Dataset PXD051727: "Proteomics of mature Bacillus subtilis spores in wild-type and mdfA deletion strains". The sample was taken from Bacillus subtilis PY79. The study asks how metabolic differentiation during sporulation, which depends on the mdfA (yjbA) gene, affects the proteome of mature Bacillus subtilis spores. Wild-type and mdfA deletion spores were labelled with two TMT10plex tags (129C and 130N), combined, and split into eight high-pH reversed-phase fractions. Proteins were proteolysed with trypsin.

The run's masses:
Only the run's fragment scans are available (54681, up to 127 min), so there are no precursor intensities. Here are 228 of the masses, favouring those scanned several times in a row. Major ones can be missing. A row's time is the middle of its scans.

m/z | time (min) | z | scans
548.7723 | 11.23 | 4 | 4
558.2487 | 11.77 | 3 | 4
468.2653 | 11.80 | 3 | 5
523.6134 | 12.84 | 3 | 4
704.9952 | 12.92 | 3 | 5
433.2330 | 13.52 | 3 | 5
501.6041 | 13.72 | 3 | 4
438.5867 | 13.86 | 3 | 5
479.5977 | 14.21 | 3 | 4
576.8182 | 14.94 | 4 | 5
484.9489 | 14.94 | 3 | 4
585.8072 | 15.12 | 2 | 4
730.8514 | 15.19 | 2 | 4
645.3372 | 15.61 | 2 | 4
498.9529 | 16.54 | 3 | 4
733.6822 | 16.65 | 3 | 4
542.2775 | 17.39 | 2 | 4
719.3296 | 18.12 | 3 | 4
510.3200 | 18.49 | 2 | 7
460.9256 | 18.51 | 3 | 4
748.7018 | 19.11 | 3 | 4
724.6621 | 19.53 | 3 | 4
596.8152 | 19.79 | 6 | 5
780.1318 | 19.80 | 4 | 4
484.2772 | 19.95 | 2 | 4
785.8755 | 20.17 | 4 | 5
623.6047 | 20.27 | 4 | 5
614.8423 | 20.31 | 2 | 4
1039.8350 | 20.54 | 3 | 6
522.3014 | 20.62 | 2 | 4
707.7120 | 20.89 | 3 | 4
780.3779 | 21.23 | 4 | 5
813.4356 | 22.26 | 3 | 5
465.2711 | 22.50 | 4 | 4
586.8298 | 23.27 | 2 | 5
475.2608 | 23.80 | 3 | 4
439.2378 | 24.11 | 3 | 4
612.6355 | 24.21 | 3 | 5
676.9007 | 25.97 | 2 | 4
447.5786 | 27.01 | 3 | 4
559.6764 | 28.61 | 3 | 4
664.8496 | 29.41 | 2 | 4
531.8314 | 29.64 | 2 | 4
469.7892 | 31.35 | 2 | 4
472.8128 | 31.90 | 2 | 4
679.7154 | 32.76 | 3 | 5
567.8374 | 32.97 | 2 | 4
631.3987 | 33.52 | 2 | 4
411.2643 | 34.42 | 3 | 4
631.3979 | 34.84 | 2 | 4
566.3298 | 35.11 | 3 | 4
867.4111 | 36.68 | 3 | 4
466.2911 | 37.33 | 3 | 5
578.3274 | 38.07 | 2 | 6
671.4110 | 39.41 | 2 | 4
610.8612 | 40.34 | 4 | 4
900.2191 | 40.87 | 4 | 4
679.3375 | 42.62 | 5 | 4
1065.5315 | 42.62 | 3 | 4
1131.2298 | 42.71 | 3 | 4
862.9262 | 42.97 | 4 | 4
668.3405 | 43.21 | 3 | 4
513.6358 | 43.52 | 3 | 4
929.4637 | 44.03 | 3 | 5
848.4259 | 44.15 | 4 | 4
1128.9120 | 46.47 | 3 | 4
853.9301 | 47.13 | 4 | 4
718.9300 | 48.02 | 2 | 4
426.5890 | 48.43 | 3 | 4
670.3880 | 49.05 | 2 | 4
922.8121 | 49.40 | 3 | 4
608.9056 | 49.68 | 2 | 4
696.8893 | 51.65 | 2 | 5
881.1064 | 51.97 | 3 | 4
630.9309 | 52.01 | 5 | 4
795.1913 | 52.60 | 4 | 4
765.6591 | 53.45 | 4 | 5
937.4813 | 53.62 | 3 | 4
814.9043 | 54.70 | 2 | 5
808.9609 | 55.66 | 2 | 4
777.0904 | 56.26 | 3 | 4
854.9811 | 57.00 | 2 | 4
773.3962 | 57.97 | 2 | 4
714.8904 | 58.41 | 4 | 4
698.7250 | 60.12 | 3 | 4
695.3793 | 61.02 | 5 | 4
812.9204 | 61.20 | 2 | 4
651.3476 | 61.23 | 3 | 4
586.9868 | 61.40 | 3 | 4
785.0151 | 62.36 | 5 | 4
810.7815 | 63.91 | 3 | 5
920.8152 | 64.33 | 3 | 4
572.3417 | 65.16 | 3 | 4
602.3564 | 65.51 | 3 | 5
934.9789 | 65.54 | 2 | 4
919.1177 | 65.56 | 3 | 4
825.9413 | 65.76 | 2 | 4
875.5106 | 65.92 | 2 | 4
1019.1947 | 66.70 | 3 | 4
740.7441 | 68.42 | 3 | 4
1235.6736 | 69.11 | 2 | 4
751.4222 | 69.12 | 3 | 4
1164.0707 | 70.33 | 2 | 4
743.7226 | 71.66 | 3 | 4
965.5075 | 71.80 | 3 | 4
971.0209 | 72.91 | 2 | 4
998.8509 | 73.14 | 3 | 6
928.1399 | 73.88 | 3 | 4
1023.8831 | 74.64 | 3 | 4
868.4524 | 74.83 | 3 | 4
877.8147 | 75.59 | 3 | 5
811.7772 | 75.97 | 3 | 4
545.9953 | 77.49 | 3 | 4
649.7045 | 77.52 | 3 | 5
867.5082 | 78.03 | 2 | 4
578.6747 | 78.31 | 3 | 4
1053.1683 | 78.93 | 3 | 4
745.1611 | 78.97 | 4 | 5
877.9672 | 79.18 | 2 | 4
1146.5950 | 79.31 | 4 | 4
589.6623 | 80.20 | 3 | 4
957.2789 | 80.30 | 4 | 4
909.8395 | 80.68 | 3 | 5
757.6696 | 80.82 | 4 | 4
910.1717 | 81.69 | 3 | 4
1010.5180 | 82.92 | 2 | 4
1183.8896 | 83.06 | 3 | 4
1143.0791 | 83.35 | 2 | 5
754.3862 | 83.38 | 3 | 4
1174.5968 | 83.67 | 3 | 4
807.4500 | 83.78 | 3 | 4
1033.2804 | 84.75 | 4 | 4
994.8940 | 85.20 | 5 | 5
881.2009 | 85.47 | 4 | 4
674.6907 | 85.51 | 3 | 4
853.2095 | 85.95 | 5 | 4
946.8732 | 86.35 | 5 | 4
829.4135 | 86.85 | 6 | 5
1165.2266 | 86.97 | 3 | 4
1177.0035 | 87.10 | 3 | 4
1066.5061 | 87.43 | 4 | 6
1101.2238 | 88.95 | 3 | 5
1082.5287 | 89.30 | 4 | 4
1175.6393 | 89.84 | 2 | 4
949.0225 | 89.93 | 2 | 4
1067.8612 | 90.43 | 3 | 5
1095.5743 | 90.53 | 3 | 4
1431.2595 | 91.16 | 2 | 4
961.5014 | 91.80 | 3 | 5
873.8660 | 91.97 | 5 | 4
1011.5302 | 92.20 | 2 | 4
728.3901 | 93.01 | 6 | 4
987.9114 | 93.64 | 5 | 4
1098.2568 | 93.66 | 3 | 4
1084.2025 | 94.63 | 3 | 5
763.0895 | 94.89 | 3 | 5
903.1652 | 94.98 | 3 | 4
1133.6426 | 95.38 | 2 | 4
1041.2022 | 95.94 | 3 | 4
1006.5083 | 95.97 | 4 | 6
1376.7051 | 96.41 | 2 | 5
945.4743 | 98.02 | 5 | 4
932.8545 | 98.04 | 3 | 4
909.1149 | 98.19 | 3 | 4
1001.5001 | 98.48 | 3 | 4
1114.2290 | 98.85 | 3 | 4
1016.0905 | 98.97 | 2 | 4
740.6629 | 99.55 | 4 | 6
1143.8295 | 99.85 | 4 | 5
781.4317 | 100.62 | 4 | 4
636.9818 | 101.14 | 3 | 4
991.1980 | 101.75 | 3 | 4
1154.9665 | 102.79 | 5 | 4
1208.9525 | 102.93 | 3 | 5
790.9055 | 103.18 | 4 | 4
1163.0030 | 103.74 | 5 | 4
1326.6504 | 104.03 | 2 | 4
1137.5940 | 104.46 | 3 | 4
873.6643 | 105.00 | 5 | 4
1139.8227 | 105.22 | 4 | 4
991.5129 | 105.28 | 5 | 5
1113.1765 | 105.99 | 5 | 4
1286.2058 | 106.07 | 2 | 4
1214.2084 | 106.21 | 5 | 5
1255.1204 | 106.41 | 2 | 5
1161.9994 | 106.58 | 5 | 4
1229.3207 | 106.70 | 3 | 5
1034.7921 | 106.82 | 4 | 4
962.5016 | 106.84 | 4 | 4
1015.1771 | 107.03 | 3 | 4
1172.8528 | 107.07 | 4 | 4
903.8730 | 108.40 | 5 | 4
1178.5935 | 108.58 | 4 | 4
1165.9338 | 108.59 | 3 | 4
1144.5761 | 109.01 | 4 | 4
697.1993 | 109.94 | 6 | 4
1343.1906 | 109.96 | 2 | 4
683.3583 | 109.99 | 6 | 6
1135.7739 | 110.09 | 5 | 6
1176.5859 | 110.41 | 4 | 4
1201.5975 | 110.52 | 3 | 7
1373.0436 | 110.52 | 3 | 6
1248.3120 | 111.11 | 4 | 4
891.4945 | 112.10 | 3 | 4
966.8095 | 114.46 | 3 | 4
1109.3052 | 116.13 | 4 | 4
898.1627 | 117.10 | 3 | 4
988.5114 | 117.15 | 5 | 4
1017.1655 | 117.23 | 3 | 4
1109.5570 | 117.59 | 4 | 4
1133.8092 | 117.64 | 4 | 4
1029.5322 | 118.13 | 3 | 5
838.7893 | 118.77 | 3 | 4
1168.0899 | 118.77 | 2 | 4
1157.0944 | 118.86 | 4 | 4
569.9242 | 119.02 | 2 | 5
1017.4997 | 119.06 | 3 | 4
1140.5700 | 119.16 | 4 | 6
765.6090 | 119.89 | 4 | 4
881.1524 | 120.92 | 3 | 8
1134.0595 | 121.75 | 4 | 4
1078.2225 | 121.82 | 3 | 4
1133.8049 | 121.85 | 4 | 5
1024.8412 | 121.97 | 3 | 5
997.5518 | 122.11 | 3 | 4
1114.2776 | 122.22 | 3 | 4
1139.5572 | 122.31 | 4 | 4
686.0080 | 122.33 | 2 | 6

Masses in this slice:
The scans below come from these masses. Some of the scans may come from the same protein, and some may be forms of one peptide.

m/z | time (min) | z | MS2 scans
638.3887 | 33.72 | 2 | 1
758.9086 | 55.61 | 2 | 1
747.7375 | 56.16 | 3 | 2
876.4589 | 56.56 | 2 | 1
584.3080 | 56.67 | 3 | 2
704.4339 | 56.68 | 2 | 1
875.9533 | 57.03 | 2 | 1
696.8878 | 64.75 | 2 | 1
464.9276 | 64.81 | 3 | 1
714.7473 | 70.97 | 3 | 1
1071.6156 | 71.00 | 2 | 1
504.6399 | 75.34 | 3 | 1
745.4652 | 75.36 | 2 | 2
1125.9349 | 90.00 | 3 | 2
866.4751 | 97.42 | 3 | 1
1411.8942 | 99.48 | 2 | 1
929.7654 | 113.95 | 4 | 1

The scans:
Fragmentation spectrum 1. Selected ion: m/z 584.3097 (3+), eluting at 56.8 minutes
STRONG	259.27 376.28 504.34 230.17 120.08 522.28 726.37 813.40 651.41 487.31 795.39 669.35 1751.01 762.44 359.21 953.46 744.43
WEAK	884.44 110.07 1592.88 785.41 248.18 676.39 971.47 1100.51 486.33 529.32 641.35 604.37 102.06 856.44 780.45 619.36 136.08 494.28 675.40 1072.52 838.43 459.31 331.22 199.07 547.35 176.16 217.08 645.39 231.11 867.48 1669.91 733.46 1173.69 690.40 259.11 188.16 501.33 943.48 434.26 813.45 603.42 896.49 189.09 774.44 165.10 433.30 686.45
Fragment ions:
| m/z | ion |
|---|---|
| 102.06 | Imm-E |
| 120.08 | Imm-F |
| 136.08 | Imm-Y |
| 189.09 | internal SE-CO |
| 199.07 | internal SE-H2O |
| 217.08 | internal SE |
| 230.17 | intact tag |
| 331.22 | a1+ |
| 359.21 | b1+ |
| 376.28 | y1+ |
| 486.33 | y2-H2O+ |
| 487.31 | y2-NH3+ |
| 494.28 | a2+ |
| 504.34 | y2+ |
| 522.28 | b2+ |
| 641.35 | a3+ |
| 651.41 | y3+ |
| 669.35 | b3+ |
| 726.37 | b4+ |
| 762.44 | y4-H2O+ |
| 780.45 | y4+ |
| 785.41 | a5+ |
| 795.39 | b5-H2O+ |
| 813.40 | b5+ |
| 856.44 | a6+ |
| 867.48 | y5+ |
| 884.44 | b6+ |
| 943.48 | a7+ |
| 953.46 | b7-H2O+ |
| 971.47 | b7+ |
| 1072.52 | a8+ |
| 1100.51 | b8+ |
Best candidate: [TMT6plex]-EYFGSASEFQK[TMT6plex] [90%]
Source protein: GMP reductase (guaC, O05269)

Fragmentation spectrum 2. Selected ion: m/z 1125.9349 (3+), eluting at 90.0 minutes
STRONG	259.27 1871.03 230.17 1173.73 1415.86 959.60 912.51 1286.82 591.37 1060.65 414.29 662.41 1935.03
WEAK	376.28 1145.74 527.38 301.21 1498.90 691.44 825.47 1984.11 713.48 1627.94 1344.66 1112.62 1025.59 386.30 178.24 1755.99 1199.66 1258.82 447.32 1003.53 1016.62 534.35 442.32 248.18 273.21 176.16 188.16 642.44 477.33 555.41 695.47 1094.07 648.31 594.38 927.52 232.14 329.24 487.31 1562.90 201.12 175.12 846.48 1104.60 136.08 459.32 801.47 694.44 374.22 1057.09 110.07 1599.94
Fragment ions:
| m/z | ion |
|---|---|
| 136.08 | Imm-Y |
| 201.12 | internal SI |
| 230.17 | intact tag |
| 374.22 | b2+ |
| 376.28 | y1+ |
| 459.32 | a3+ |
| 477.33 | y2+ |
| 487.31 | b3+ |
| 534.35 | y3+ |
| 591.37 | y4+ |
| 662.41 | y5+ |
| 825.47 | y6+ |
| 846.48 | b11++ |
| 912.51 | y7+ |
| 959.60 | b5+ |
| 1025.59 | y8+ |
| 1060.65 | b6+ |
| 1112.62 | y9+ |
| 1145.74 | a7+ |
| 1173.73 | b7+ |
| 1199.66 | y10+ |
| 1258.82 | a8+ |
| 1286.82 | b8+ |
| 1415.86 | b9+ |
| 1498.90 | b10-CH4SO+ |
| 1562.90 | b10+ |
| 1627.94 | b11-CH4SO+ |
| 1755.99 | b12-CH4SO+ |
| 1871.03 | b13-CH4SO+ |
| 1935.03 | b13+ |
| 1984.11 | b14-CH4SO+ |
Best candidate: [TMT6plex]-GSIK[TMT6plex]DTLIEM[Oxidation]EQDLQSSISYAGGTK[TMT6plex] isolated at M+1 [90%] or [TMT6plex]-GSIK[TMT6plex]DTLIEM[Oxidation]EQDLQ[Deamidated]SSISYAGGTK[TMT6plex] [10%]
Source protein: GMP reductase (guaC, O05269)

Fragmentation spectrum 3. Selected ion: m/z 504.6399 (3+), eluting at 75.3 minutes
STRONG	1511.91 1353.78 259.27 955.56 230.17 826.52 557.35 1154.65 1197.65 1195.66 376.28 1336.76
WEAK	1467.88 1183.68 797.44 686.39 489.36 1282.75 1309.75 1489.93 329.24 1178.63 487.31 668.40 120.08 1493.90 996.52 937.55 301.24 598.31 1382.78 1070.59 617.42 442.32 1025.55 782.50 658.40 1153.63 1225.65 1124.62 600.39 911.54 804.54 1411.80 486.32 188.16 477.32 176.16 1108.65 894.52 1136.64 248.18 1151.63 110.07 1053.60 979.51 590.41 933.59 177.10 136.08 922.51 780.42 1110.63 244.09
Fragment ions:
| m/z | ion |
|---|---|
| 230.17 | intact tag |
| 301.24 | a1+ |
| 329.24 | b1+ |
| 376.28 | y1+ |
| 442.32 | b2+ |
| 477.32 | y2+ |
| 557.35 | b3+ |
| 590.41 | y3+ |
| 804.54 | y5+ |
| 894.52 | a6+ |
| 922.51 | b6+ |
| 937.55 | y6-H2O+ |
| 955.56 | y6+ |
| 1070.59 | y7+ |
| 1108.65 | a8+ |
| 1136.64 | b8+ |
| 1183.68 | y8+ |
| 1511.91 | p+ |
Best candidate: [TMT6plex]-VLDELTLTK[TMT6plex] plus a sodium ion in place of a proton (+21.982 Da), site not determined [90%]
Source protein: Keratin, type I cytoskeletal 10 (KRT10, P13645, Homo sapiens) (or a close relative), a common contaminant

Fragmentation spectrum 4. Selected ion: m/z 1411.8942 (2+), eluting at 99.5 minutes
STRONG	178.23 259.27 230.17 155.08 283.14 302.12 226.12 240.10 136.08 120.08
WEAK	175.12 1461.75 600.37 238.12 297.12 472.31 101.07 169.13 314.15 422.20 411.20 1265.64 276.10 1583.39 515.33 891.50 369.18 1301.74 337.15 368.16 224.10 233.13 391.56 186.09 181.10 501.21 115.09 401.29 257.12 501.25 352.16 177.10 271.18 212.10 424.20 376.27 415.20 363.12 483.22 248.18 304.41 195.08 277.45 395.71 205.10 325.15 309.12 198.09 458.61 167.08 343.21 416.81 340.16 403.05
Fragment ions: -
Best candidate: none found

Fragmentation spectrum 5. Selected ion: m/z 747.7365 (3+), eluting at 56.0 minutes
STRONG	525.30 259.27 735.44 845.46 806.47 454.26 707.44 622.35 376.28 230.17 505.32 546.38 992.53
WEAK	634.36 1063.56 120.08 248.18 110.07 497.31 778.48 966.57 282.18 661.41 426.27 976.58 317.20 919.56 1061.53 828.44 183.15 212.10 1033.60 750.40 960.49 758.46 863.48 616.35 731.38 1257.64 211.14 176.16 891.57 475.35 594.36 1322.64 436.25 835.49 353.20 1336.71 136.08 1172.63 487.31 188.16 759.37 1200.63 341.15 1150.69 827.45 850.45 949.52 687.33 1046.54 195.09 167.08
Fragment ions:
| m/z | ion |
|---|---|
| 110.07 | Imm-H |
| 120.08 | Imm-F |
| 183.15 | internal PL-CO |
| 211.14 | internal PL |
| 212.10 | internal PN |
| 230.17 | intact tag |
| 282.18 | internal APL |
| 317.20 | b1+ |
| 341.15 | internal PNE |
| 376.28 | y1+ |
| 426.27 | a2+ |
| 436.25 | b2-H2O+ |
| 454.26 | b2+ |
| 487.31 | y2-H2O+ |
| 497.31 | a3+ |
| 505.32 | y2+ |
| 525.30 | b3+ |
| 594.36 | a4+ |
| 616.35 | y3-H2O+ |
| 622.35 | b4+ |
| 634.36 | y3+ |
| 707.44 | a5+ |
| 731.38 | y4-NH3+ |
| 735.44 | b5+ |
| 778.48 | a6+ |
| 806.47 | b6+ |
| 827.45 | y5-H2O+ |
| 828.44 | y5-NH3+ |
| 845.46 | y5+ |
| 891.57 | a7+ |
| 919.56 | b7+ |
| 960.49 | y6+ |
| 976.58 | b8+ |
| 1033.60 | b9+ |
| 1061.53 | y7+ |
| 1322.64 | y10+ |
Best candidate: [TMT6plex]-SHAPLAIGGFTDPNEEK[TMT6plex] [99%]
Source protein: Putative cytochrome bd menaquinol oxidase subunit I (ythA, C0SP90)

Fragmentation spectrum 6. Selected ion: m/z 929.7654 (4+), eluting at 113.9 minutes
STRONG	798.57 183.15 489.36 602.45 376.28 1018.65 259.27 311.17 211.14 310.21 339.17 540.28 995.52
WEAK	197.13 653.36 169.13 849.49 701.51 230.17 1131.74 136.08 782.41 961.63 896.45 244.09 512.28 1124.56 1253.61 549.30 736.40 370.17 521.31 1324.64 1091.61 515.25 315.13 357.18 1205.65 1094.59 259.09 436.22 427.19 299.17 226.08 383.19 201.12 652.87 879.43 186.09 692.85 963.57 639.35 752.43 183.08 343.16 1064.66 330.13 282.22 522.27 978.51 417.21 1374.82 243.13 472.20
Fragment ions: -
Best candidate: no peptide assigned

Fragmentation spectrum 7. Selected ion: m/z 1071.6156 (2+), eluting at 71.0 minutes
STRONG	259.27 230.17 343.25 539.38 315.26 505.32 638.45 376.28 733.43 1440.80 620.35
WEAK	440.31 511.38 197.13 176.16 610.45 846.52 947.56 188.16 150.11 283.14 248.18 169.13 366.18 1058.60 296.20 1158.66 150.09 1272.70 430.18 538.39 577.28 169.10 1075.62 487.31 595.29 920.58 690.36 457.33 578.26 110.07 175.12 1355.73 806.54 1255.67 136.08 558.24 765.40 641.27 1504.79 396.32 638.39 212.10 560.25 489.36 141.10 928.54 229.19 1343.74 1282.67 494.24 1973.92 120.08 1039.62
Fragment ions:
| m/z | ion |
|---|---|
| 141.10 | internal PA-CO |
| 169.10 | internal PA |
| 169.13 | internal PV-CO |
| 197.13 | internal PV |
| 230.17 | intact tag |
| 283.14 | internal PAN |
| 296.20 | internal PVV |
| 315.26 | a1+ |
| 343.25 | b1+ |
| 376.28 | y1+ |
| 430.18 | internal PANM[Oxidation] |
| 440.31 | b2+ |
| 487.31 | y2-H2O+ |
| 505.32 | y2+ |
| 511.38 | a3+ |
| 539.38 | b3+ |
| 558.24 | internal PANM[Oxidation]Q |
| 610.45 | a4+ |
| 620.35 | y3+ |
| 638.45 | b4+ |
| 733.43 | y4+ |
| 806.54 | b6+ |
| 846.52 | y5+ |
| 920.58 | b7+ |
| 947.56 | y6+ |
| 1039.62 | p-CH4SO++ |
| 1058.60 | y7-NH3+ |
| 1075.62 | y7+ |
| 1158.66 | y8-CH4SO+ |
| 1272.70 | y9-CH4SO+ |
| 1343.74 | y10-CH4SO+ |
| 1440.80 | y11-CH4SO+ |
| 1504.79 | y11+ |
Best candidate: [TMT6plex]-LPVVPANM[Oxidation]QTIIDEK[TMT6plex] [99%]
Source protein: GMP reductase (guaC, O05269)

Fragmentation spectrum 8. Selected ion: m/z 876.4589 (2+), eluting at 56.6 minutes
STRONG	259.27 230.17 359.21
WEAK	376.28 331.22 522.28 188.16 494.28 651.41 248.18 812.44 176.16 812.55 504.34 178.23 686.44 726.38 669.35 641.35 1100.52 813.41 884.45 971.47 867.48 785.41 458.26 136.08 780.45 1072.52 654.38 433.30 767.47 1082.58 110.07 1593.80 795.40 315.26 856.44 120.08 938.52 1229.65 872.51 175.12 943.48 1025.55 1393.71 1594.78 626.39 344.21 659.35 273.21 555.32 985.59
Fragment ions:
| m/z | ion |
|---|---|
| 120.08 | Imm-F |
| 136.08 | Imm-Y |
| 230.17 | intact tag |
| 331.22 | a1+ |
| 359.21 | b1+ |
| 376.28 | y1+ |
| 494.28 | a2+ |
| 504.34 | y2+ |
| 522.28 | b2+ |
| 641.35 | a3+ |
| 651.41 | y3+ |
| 669.35 | b3+ |
| 726.38 | b4+ |
| 780.45 | y4+ |
| 785.41 | a5+ |
| 813.41 | b5+ |
| 856.44 | a6+ |
| 867.48 | y5+ |
| 884.45 | b6+ |
| 938.52 | y6+ |
| 943.48 | a7+ |
| 971.47 | b7+ |
| 1025.55 | y7+ |
| 1072.52 | a8+ |
| 1082.58 | y8+ |
| 1100.52 | b8+ |
| 1229.65 | y9+ |
Best candidate: [TMT6plex]-EYFGSASEFQK[TMT6plex] isolated at M+1 [99%]
Source protein: GMP reductase (guaC, O05269)

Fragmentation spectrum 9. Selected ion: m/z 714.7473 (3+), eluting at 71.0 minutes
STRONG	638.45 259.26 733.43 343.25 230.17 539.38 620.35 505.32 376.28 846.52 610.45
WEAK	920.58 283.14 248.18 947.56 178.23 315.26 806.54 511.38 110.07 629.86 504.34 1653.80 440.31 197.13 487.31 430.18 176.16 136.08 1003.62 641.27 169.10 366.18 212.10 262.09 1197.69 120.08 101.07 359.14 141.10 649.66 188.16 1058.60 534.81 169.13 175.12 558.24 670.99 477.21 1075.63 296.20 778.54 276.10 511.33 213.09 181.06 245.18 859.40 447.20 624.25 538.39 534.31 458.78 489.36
The same neutral mass as scan 7, at another charge and at about the same time. Shared peaks include that scan's b7+, y1+, y2+, y3+, y4+, y5+, y6+ and y7+.
Fragment ions:
| m/z | ion |
|---|---|
| 101.07 | Imm-Q |
| 141.10 | internal PA-CO |
| 169.10 | internal PA |
| 169.13 | internal PV-CO |
| 197.13 | internal PV |
| 230.17 | intact tag |
| 262.09 | internal NM[Oxidation] |
| 276.10 | internal M[Oxidation]Q |
| 283.14 | internal PAN |
| 296.20 | internal PVV |
| 315.26 | a1+ |
| 343.25 | b1+ |
| 376.28 | y1+ |
| 430.18 | internal PANM[Oxidation] |
| 440.31 | b2+ |
| 487.31 | y2-H2O+ |
| 505.32 | y2+ |
| 511.38 | a3+ |
| 539.38 | b3+ |
| 558.24 | internal PANM[Oxidation]Q |
| 610.45 | a4+ |
| 620.35 | y3+ |
| 638.45 | b4+ |
| 733.43 | y4+ |
| 778.54 | a6+ |
| 806.54 | b6+ |
| 846.52 | y5+ |
| 920.58 | b7+ |
| 947.56 | y6+ |
| 1003.62 | b8-CH4SO+ |
| 1058.60 | y7-NH3+ |
| 1075.63 | y7+ |
Best candidate: [TMT6plex]-LPVVPANM[Oxidation]QTIIDEK[TMT6plex] [99%]
Source protein: GMP reductase (guaC, O05269)

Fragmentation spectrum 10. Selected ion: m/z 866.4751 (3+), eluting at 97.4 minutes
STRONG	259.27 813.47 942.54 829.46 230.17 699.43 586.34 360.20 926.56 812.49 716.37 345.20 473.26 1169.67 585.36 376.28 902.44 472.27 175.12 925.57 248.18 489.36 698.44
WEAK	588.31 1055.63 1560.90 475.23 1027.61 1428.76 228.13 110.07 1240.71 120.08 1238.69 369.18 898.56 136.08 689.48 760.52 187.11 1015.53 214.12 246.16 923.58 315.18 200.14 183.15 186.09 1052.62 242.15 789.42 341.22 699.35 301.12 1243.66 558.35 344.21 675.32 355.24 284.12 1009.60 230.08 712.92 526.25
Fragment ions:
| m/z | ion |
|---|---|
| 175.12 | y1+ |
| 186.09 | internal NA |
| 200.14 | internal LN-CO |
| 228.13 | internal LN |
| 230.08 | internal DN |
| 230.17 | intact tag |
| 242.15 | internal QI |
| 246.16 | y2+ |
| 301.12 | internal DNA |
| 341.22 | internal ILN |
| 345.20 | b1+ |
| 355.24 | internal QIL |
| 360.20 | y3+ |
| 473.26 | b2+ |
| 475.23 | y4+ |
| 558.35 | a3+ |
| 586.34 | b3+ |
| 588.31 | y5+ |
| 699.35 | y6-NH3+ |
| 699.43 | b4+ |
| 716.37 | y6+ |
| 813.47 | b5+ |
| 829.46 | y7+ |
| 898.56 | a6+ |
| 926.56 | b6+ |
| 942.54 | y8+ |
| 1009.60 | b7-H2O+ |
| 1027.61 | b7+ |
| 1055.63 | y9+ |
| 1169.67 | y10+ |
| 1240.71 | y11+ |
| 1243.66 | b9+ |
| 1428.76 | b11+ |
Best candidate: [TMT6plex]-N[Deamidated]QILNLTTDNANILLQIDNAR [65%] or [TMT6plex]-NQILN[Deamidated]LTTDNANILLQIDNAR [30%]
Source protein: Keratin, type I cytoskeletal 10 (KRT10, P13645, Homo sapiens) (or a close relative), a common contaminant

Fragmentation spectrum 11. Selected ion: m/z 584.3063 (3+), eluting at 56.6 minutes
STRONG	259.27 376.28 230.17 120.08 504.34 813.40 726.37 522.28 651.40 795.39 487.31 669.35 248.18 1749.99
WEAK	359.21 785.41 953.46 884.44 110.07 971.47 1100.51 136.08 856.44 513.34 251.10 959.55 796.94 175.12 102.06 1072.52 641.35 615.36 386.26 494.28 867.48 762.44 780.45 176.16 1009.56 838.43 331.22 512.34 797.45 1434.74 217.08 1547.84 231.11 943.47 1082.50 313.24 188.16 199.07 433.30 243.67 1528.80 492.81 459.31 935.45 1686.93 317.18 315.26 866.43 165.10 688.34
The same precursor as scan 1 and at about the same time. Shared peaks include that scan's b6+, b7+, b8+, y1+, y2+, y3+, y4+ and y5+.
Fragment ions:
| m/z | ion |
|---|---|
| 102.06 | Imm-E |
| 120.08 | Imm-F |
| 136.08 | Imm-Y |
| 199.07 | internal SE-H2O |
| 217.08 | internal SE |
| 230.17 | intact tag |
| 331.22 | a1+ |
| 359.21 | b1+ |
| 376.28 | y1+ |
| 487.31 | y2-NH3+ |
| 494.28 | a2+ |
| 504.34 | y2+ |
| 522.28 | b2+ |
| 641.35 | a3+ |
| 651.40 | y3+ |
| 669.35 | b3+ |
| 688.34 | y10-NH3++ |
| 726.37 | b4+ |
| 762.44 | y4-H2O+ |
| 780.45 | y4+ |
| 785.41 | a5+ |
| 795.39 | b5-H2O+ |
| 813.40 | b5+ |
| 856.44 | a6+ |
| 866.43 | b6-H2O+ |
| 867.48 | y5+ |
| 884.44 | b6+ |
| 943.47 | a7+ |
| 953.46 | b7-H2O+ |
| 971.47 | b7+ |
| 1072.52 | a8+ |
| 1082.50 | b8-H2O+ |
| 1100.51 | b8+ |
Best candidate: [TMT6plex]-EYFGSASEFQK[TMT6plex] [99%]
Source protein: GMP reductase (guaC, O05269)

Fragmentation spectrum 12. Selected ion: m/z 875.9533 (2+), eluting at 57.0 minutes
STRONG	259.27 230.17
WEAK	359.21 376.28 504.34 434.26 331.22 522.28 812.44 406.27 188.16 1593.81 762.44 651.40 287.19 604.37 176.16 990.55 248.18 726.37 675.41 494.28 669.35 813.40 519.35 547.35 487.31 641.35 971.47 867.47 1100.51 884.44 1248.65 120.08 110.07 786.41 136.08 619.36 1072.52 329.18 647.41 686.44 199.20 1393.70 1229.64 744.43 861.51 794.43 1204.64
Same neutral mass as scan 11, at another charge and at about the same time. Recurring here: scan 11's b5+, b6+, b7+, b8+, y1+, y2+, y3+ and y5+.
Fragment ions:
| m/z | ion |
|---|---|
| 120.08 | Imm-F |
| 136.08 | Imm-Y |
| 230.17 | intact tag |
| 331.22 | a1+ |
| 359.21 | b1+ |
| 376.28 | y1+ |
| 487.31 | y2-NH3+ |
| 494.28 | a2+ |
| 504.34 | y2+ |
| 522.28 | b2+ |
| 641.35 | a3+ |
| 651.40 | y3+ |
| 669.35 | b3+ |
| 726.37 | b4+ |
| 762.44 | y4-H2O+ |
| 813.40 | b5+ |
| 867.47 | y5+ |
| 884.44 | b6+ |
| 971.47 | b7+ |
| 1072.52 | a8+ |
| 1100.51 | b8+ |
| 1229.64 | y9+ |
Best candidate: [TMT6plex]-EYFGSASEFQK[TMT6plex] [99%]
Source protein: GMP reductase (guaC, O05269)

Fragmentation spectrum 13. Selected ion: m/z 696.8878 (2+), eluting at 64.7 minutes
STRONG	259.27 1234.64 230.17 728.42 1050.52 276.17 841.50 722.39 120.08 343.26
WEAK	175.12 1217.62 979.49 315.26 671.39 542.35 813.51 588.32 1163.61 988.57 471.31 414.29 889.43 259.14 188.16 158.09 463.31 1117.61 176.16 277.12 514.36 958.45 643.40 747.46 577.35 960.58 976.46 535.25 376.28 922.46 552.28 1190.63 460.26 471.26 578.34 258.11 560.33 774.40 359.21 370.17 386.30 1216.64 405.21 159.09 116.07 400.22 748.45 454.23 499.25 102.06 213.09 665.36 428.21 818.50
Fragment ions:
| m/z | ion |
|---|---|
| 102.06 | Imm-E |
| 120.08 | Imm-F |
| 158.09 | y1-NH3+ |
| 175.12 | y1+ |
| 230.17 | intact tag |
| 258.11 | internal GAE |
| 259.14 | y2-NH3+ |
| 276.17 | y2+ |
| 277.12 | internal FE |
| 315.26 | a1+ |
| 343.26 | b1+ |
| 386.30 | a2+ |
| 405.21 | y3+ |
| 414.29 | b2+ |
| 471.31 | b3+ |
| 514.36 | a4+ |
| 535.25 | y4-NH3+ |
| 542.35 | b4+ |
| 552.28 | y4+ |
| 643.40 | a5+ |
| 665.36 | y5+ |
| 671.39 | b5+ |
| 722.39 | y6+ |
| 728.42 | b6+ |
| 813.51 | a7+ |
| 841.50 | b7+ |
| 922.46 | y8+ |
| 960.58 | a8+ |
| 979.49 | y9+ |
| 988.57 | b8+ |
| 1050.52 | y10+ |
| 1117.61 | b9+ |
Best candidate: [TMT6plex]-LAGAEGLFETR [99%]
Source protein: Putative cytochrome bd menaquinol oxidase subunit I (ythA, C0SP90)
Apparently also in the isolation window: [TMT6plex]-ETQWDSM[Oxidation]FAGLNSK[TMT6plex]/3 at m/z 696.69, with y1+ 376.28, b2+ 460.26, y2+ 463.31, y3+ 577.35, b3+ 588.32, y5+ 747.46, b4+ 774.40, y6+ 818.50, b5+ 889.43, b6+ 976.46

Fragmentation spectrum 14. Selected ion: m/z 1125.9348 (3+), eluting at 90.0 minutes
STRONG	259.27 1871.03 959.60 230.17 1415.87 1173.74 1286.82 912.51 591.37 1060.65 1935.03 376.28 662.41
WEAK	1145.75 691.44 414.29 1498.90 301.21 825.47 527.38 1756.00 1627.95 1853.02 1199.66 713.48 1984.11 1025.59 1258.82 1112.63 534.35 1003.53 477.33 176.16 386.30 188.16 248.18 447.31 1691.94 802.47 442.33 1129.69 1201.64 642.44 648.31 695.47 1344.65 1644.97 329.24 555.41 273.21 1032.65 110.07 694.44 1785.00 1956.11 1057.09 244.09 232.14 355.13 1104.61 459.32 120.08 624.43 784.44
Fragment ions:
| m/z | ion |
|---|---|
| 230.17 | intact tag |
| 244.09 | internal QD |
| 376.28 | y1+ |
| 459.32 | a3+ |
| 477.33 | y2+ |
| 534.35 | y3+ |
| 591.37 | y4+ |
| 662.41 | y5+ |
| 825.47 | y6+ |
| 912.51 | y7+ |
| 959.60 | b5+ |
| 1025.59 | y8+ |
| 1032.65 | a6+ |
| 1060.65 | b6+ |
| 1112.63 | y9+ |
| 1145.75 | a7+ |
| 1173.74 | b7+ |
| 1199.66 | y10+ |
| 1258.82 | a8+ |
| 1286.82 | b8+ |
| 1415.87 | b9+ |
| 1498.90 | b10-CH4SO+ |
| 1627.95 | b11-CH4SO+ |
| 1691.94 | b11+ |
| 1756.00 | b12-CH4SO+ |
| 1871.03 | b13-CH4SO+ |
| 1935.03 | b13+ |
| 1984.11 | b14-CH4SO+ |
Best candidate: [TMT6plex]-GSIK[TMT6plex]DTLIEM[Oxidation]EQDLQSSISYAGGTK[TMT6plex] isolated at M+1 [90%] or [TMT6plex]-GSIK[TMT6plex]DTLIEM[Oxidation]EQDLQ[Deamidated]SSISYAGGTK[TMT6plex] [10%]
Source protein: GMP reductase (guaC, O05269)

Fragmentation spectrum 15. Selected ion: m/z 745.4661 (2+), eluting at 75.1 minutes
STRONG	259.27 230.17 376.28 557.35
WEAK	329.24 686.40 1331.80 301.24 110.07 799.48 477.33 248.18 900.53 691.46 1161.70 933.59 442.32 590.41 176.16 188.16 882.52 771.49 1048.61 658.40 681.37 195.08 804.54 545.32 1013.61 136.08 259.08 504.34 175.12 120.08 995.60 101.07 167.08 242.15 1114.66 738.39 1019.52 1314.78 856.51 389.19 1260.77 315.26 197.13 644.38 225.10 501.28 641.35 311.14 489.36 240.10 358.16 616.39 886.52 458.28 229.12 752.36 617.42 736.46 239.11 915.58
Compared with scan 3, the neutral mass is about 21.98 Da lighter. The peaks in common include scan 3's b1+, b2+, b3+, y1+, y2+, y3+ and y5+. Moved by the same mass: scan 3's b6+ to 900.53, b8+ to 1114.66, y6+ to 933.59, y7+ to 1048.61, y8+ to 1161.70.
Fragment ions:
| m/z | ion |
|---|---|
| 230.17 | intact tag |
| 301.24 | a1+ |
| 329.24 | b1+ |
| 358.16 | internal LDE |
| 376.28 | y1+ |
| 442.32 | b2+ |
| 477.33 | y2+ |
| 557.35 | b3+ |
| 590.41 | y3+ |
| 658.40 | a4+ |
| 686.40 | b4+ |
| 691.46 | y4+ |
| 736.46 | p-H2O++ |
| 771.49 | a5+ |
| 799.48 | b5+ |
| 804.54 | y5+ |
| 882.52 | b6-H2O+ |
| 900.53 | b6+ |
| 915.58 | y6-H2O+ |
| 933.59 | y6+ |
| 995.60 | b7-H2O+ |
| 1013.61 | b7+ |
| 1048.61 | y7+ |
| 1114.66 | b8+ |
| 1161.70 | y8+ |
Best candidate: [TMT6plex]-VLDELTLTK[TMT6plex] [99%]
Source protein: Keratin, type I cytoskeletal 10 (KRT10, P13645, Homo sapiens) (or a close relative), a common contaminant

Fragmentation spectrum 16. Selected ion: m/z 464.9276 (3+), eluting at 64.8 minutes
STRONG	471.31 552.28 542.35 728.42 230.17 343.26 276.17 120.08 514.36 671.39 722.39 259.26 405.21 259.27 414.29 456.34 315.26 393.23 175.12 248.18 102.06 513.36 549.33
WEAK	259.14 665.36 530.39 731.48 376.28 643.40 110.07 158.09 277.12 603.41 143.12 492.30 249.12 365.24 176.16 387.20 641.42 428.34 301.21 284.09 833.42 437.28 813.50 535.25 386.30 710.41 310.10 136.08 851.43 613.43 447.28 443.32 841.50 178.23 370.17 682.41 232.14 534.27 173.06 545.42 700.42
Same neutral mass as scan 13, at another charge and at about the same time. Recurring here: that scan's b6+, b7+, y1+, y2+, y3+, y4+, y5+ and y6+.
Fragment ions:
| m/z | ion |
|---|---|
| 102.06 | Imm-E |
| 120.08 | Imm-F |
| 158.09 | y1-NH3+ |
| 175.12 | y1+ |
| 230.17 | intact tag |
| 249.12 | internal FE-CO |
| 259.14 | y2-NH3+ |
| 276.17 | y2+ |
| 277.12 | internal FE |
| 315.26 | a1+ |
| 343.26 | b1+ |
| 386.30 | a2+ |
| 387.20 | y3-H2O+ |
| 405.21 | y3+ |
| 414.29 | b2+ |
| 443.32 | a3+ |
| 471.31 | b3+ |
| 514.36 | a4+ |
| 534.27 | y4-H2O+ |
| 535.25 | y4-NH3+ |
| 542.35 | b4+ |
| 552.28 | y4+ |
| 643.40 | a5+ |
| 665.36 | y5+ |
| 671.39 | b5+ |
| 700.42 | a6+ |
| 710.41 | b6-H2O+ |
| 722.39 | y6+ |
| 728.42 | b6+ |
| 813.50 | a7+ |
| 833.42 | y7-H2O+ |
| 841.50 | b7+ |
| 851.43 | y7+ |
Best candidate: [TMT6plex]-LAGAEGLFETR [99%]
Source protein: Putative cytochrome bd menaquinol oxidase subunit I (ythA, C0SP90)

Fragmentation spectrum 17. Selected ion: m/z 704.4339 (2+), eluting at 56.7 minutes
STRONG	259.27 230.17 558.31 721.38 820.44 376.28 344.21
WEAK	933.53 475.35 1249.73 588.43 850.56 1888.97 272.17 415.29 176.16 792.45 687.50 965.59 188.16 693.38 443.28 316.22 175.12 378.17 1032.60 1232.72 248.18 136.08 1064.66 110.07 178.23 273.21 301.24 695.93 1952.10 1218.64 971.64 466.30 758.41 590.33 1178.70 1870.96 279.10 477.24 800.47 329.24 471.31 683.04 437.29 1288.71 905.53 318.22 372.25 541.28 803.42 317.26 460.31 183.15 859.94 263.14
Fragment ions:
| m/z | ion |
|---|---|
| 136.08 | Imm-Y |
| 230.17 | intact tag |
| 263.14 | internal YV |
| 279.10 | internal DY |
| 316.22 | a1+ |
| 344.21 | b1+ |
| 376.28 | y1+ |
| 378.17 | internal VDY |
| 415.29 | a2+ |
| 443.28 | b2+ |
| 475.35 | y2+ |
| 477.24 | internal VDYV |
| 541.28 | b3-NH3+ |
| 558.31 | b3+ |
| 588.43 | y3+ |
| 687.50 | y4+ |
| 693.38 | a4+ |
| 695.93 | p-NH3++ |
| 721.38 | b4+ |
| 792.45 | a5+ |
| 803.42 | b5-NH3+ |
| 820.44 | b5+ |
| 850.56 | y5+ |
| 905.53 | a6+ |
| 933.53 | b6+ |
| 965.59 | y6+ |
| 1032.60 | b7+ |
| 1064.66 | y7+ |
Best candidate: [TMT6plex]-NVDYVIVK[TMT6plex] [99%]
Source protein: GMP reductase (guaC, O05269)

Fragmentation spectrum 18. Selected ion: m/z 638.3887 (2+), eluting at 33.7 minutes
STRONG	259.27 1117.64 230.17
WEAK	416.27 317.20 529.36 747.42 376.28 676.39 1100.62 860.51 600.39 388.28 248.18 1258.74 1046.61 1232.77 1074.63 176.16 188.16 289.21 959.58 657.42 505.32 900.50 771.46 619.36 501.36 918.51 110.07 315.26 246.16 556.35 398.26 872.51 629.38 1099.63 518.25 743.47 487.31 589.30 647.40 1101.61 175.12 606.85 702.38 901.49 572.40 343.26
Fragment ions:
| m/z | ion |
|---|---|
| 230.17 | intact tag |
| 376.28 | y1+ |
| 487.31 | y2-H2O+ |
| 505.32 | y2+ |
| 572.40 | a4+ |
| 600.39 | b4+ |
| 619.36 | y3+ |
| 629.38 | p-H2O++ |
| 657.42 | b5+ |
| 676.39 | y4+ |
| 743.47 | a6+ |
| 771.46 | b6+ |
| 872.51 | a7+ |
| 900.50 | b7+ |
Best candidate: [TMT6plex]-GLLSGNEK[TMT6plex] [65%]
Source protein: Keratin, type I cytoskeletal 10 (KRT10, P13645, Homo sapiens) (or a close relative), a common contaminant, if the peptide is right

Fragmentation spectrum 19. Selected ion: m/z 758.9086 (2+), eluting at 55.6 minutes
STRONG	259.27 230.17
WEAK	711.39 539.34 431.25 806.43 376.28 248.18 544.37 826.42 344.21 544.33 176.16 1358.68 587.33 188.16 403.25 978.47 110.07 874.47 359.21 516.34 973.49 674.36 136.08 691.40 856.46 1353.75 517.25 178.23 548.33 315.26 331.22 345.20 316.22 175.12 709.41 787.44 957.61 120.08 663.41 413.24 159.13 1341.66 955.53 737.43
Fragment ions:
| m/z | ion |
|---|---|
| 120.08 | Imm-F |
| 136.08 | Imm-Y |
| 230.17 | intact tag |
| 316.22 | a1+ |
| 344.21 | b1+ |
| 403.25 | a2+ |
| 413.24 | b2-H2O+ |
| 431.25 | b2+ |
| 516.34 | a3+ |
| 539.34 | y2+ |
| 544.33 | b3+ |
| 663.41 | a4+ |
| 691.40 | b4+ |
| 711.39 | y4+ |
| 806.43 | b5+ |
| 826.42 | y5+ |
| 973.49 | y6+ |
| 978.47 | b7+ |
Best candidate: [TMT6plex]-NSIFN[Deamidated]GDK[TMT6plex]Y [99%]
Source protein: GMP reductase (guaC, O05269)

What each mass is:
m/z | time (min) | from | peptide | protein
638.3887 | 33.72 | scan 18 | [TMT6plex]-GLLSGNEK[TMT6plex] (uncertain) | KRT10 of Homo sapiens (or a close relative), a contaminant, if the peptide is right
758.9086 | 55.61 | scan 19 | [TMT6plex]-NSIFN[Deamidated]GDK[TMT6plex]Y | guaC
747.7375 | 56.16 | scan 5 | [TMT6plex]-SHAPLAIGGFTDPNEEK[TMT6plex] | ythA
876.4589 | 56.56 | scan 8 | [TMT6plex]-EYFGSASEFQK[TMT6plex] isolated at M+1 | guaC
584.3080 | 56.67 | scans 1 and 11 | [TMT6plex]-EYFGSASEFQK[TMT6plex] | guaC
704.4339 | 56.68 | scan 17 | [TMT6plex]-NVDYVIVK[TMT6plex] | guaC
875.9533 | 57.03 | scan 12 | [TMT6plex]-EYFGSASEFQK[TMT6plex] | guaC
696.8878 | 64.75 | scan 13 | [TMT6plex]-LAGAEGLFETR | ythA
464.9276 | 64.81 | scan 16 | [TMT6plex]-LAGAEGLFETR | ythA
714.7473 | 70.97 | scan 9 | [TMT6plex]-LPVVPANM[Oxidation]QTIIDEK[TMT6plex] | guaC
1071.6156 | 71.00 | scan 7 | [TMT6plex]-LPVVPANM[Oxidation]QTIIDEK[TMT6plex] | guaC
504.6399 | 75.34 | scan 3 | [TMT6plex]-VLDELTLTK[TMT6plex] with a sodium ion in place of a proton (+21.982 Da) (unlocalised) | KRT10 of Homo sapiens (or a close relative), a contaminant
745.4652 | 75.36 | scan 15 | [TMT6plex]-VLDELTLTK[TMT6plex] | KRT10 of Homo sapiens (or a close relative), a contaminant
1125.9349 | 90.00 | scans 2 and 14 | [TMT6plex]-GSIK[TMT6plex]DTLIEM[Oxidation]EQDLQSSISYAGGTK[TMT6plex] isolated at M+1 | guaC
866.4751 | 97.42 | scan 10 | [TMT6plex]-N[Deamidated]QILNLTTDNANILLQIDNAR (site uncertain) | KRT10 of Homo sapiens (or a close relative), a contaminant
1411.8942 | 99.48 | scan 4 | not assigned | -
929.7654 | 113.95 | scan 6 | not assigned | -

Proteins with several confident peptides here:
- Scans 1, 2, 7, 8, 9, 11, 12, 14, 17 and 19: 5 peptides of GMP reductase (guaC, O05269). These scans cover residues 38-52, 253-263, 280-304 and 310-326 of its 326 residues.
- Scans 3, 10 and 15: 2 peptides of Keratin, type I cytoskeletal 10 (KRT10, P13645, Homo sapiens), a common contaminant. These scans cover residues 208-228 and 258-266 of its 584 residues. Scan 18 may belong here too.
- Scans 5, 13 and 16: 2 peptides of Putative cytochrome bd menaquinol oxidase subunit I (ythA, C0SP90). These scans cover residues 253-280 of its 443 residues.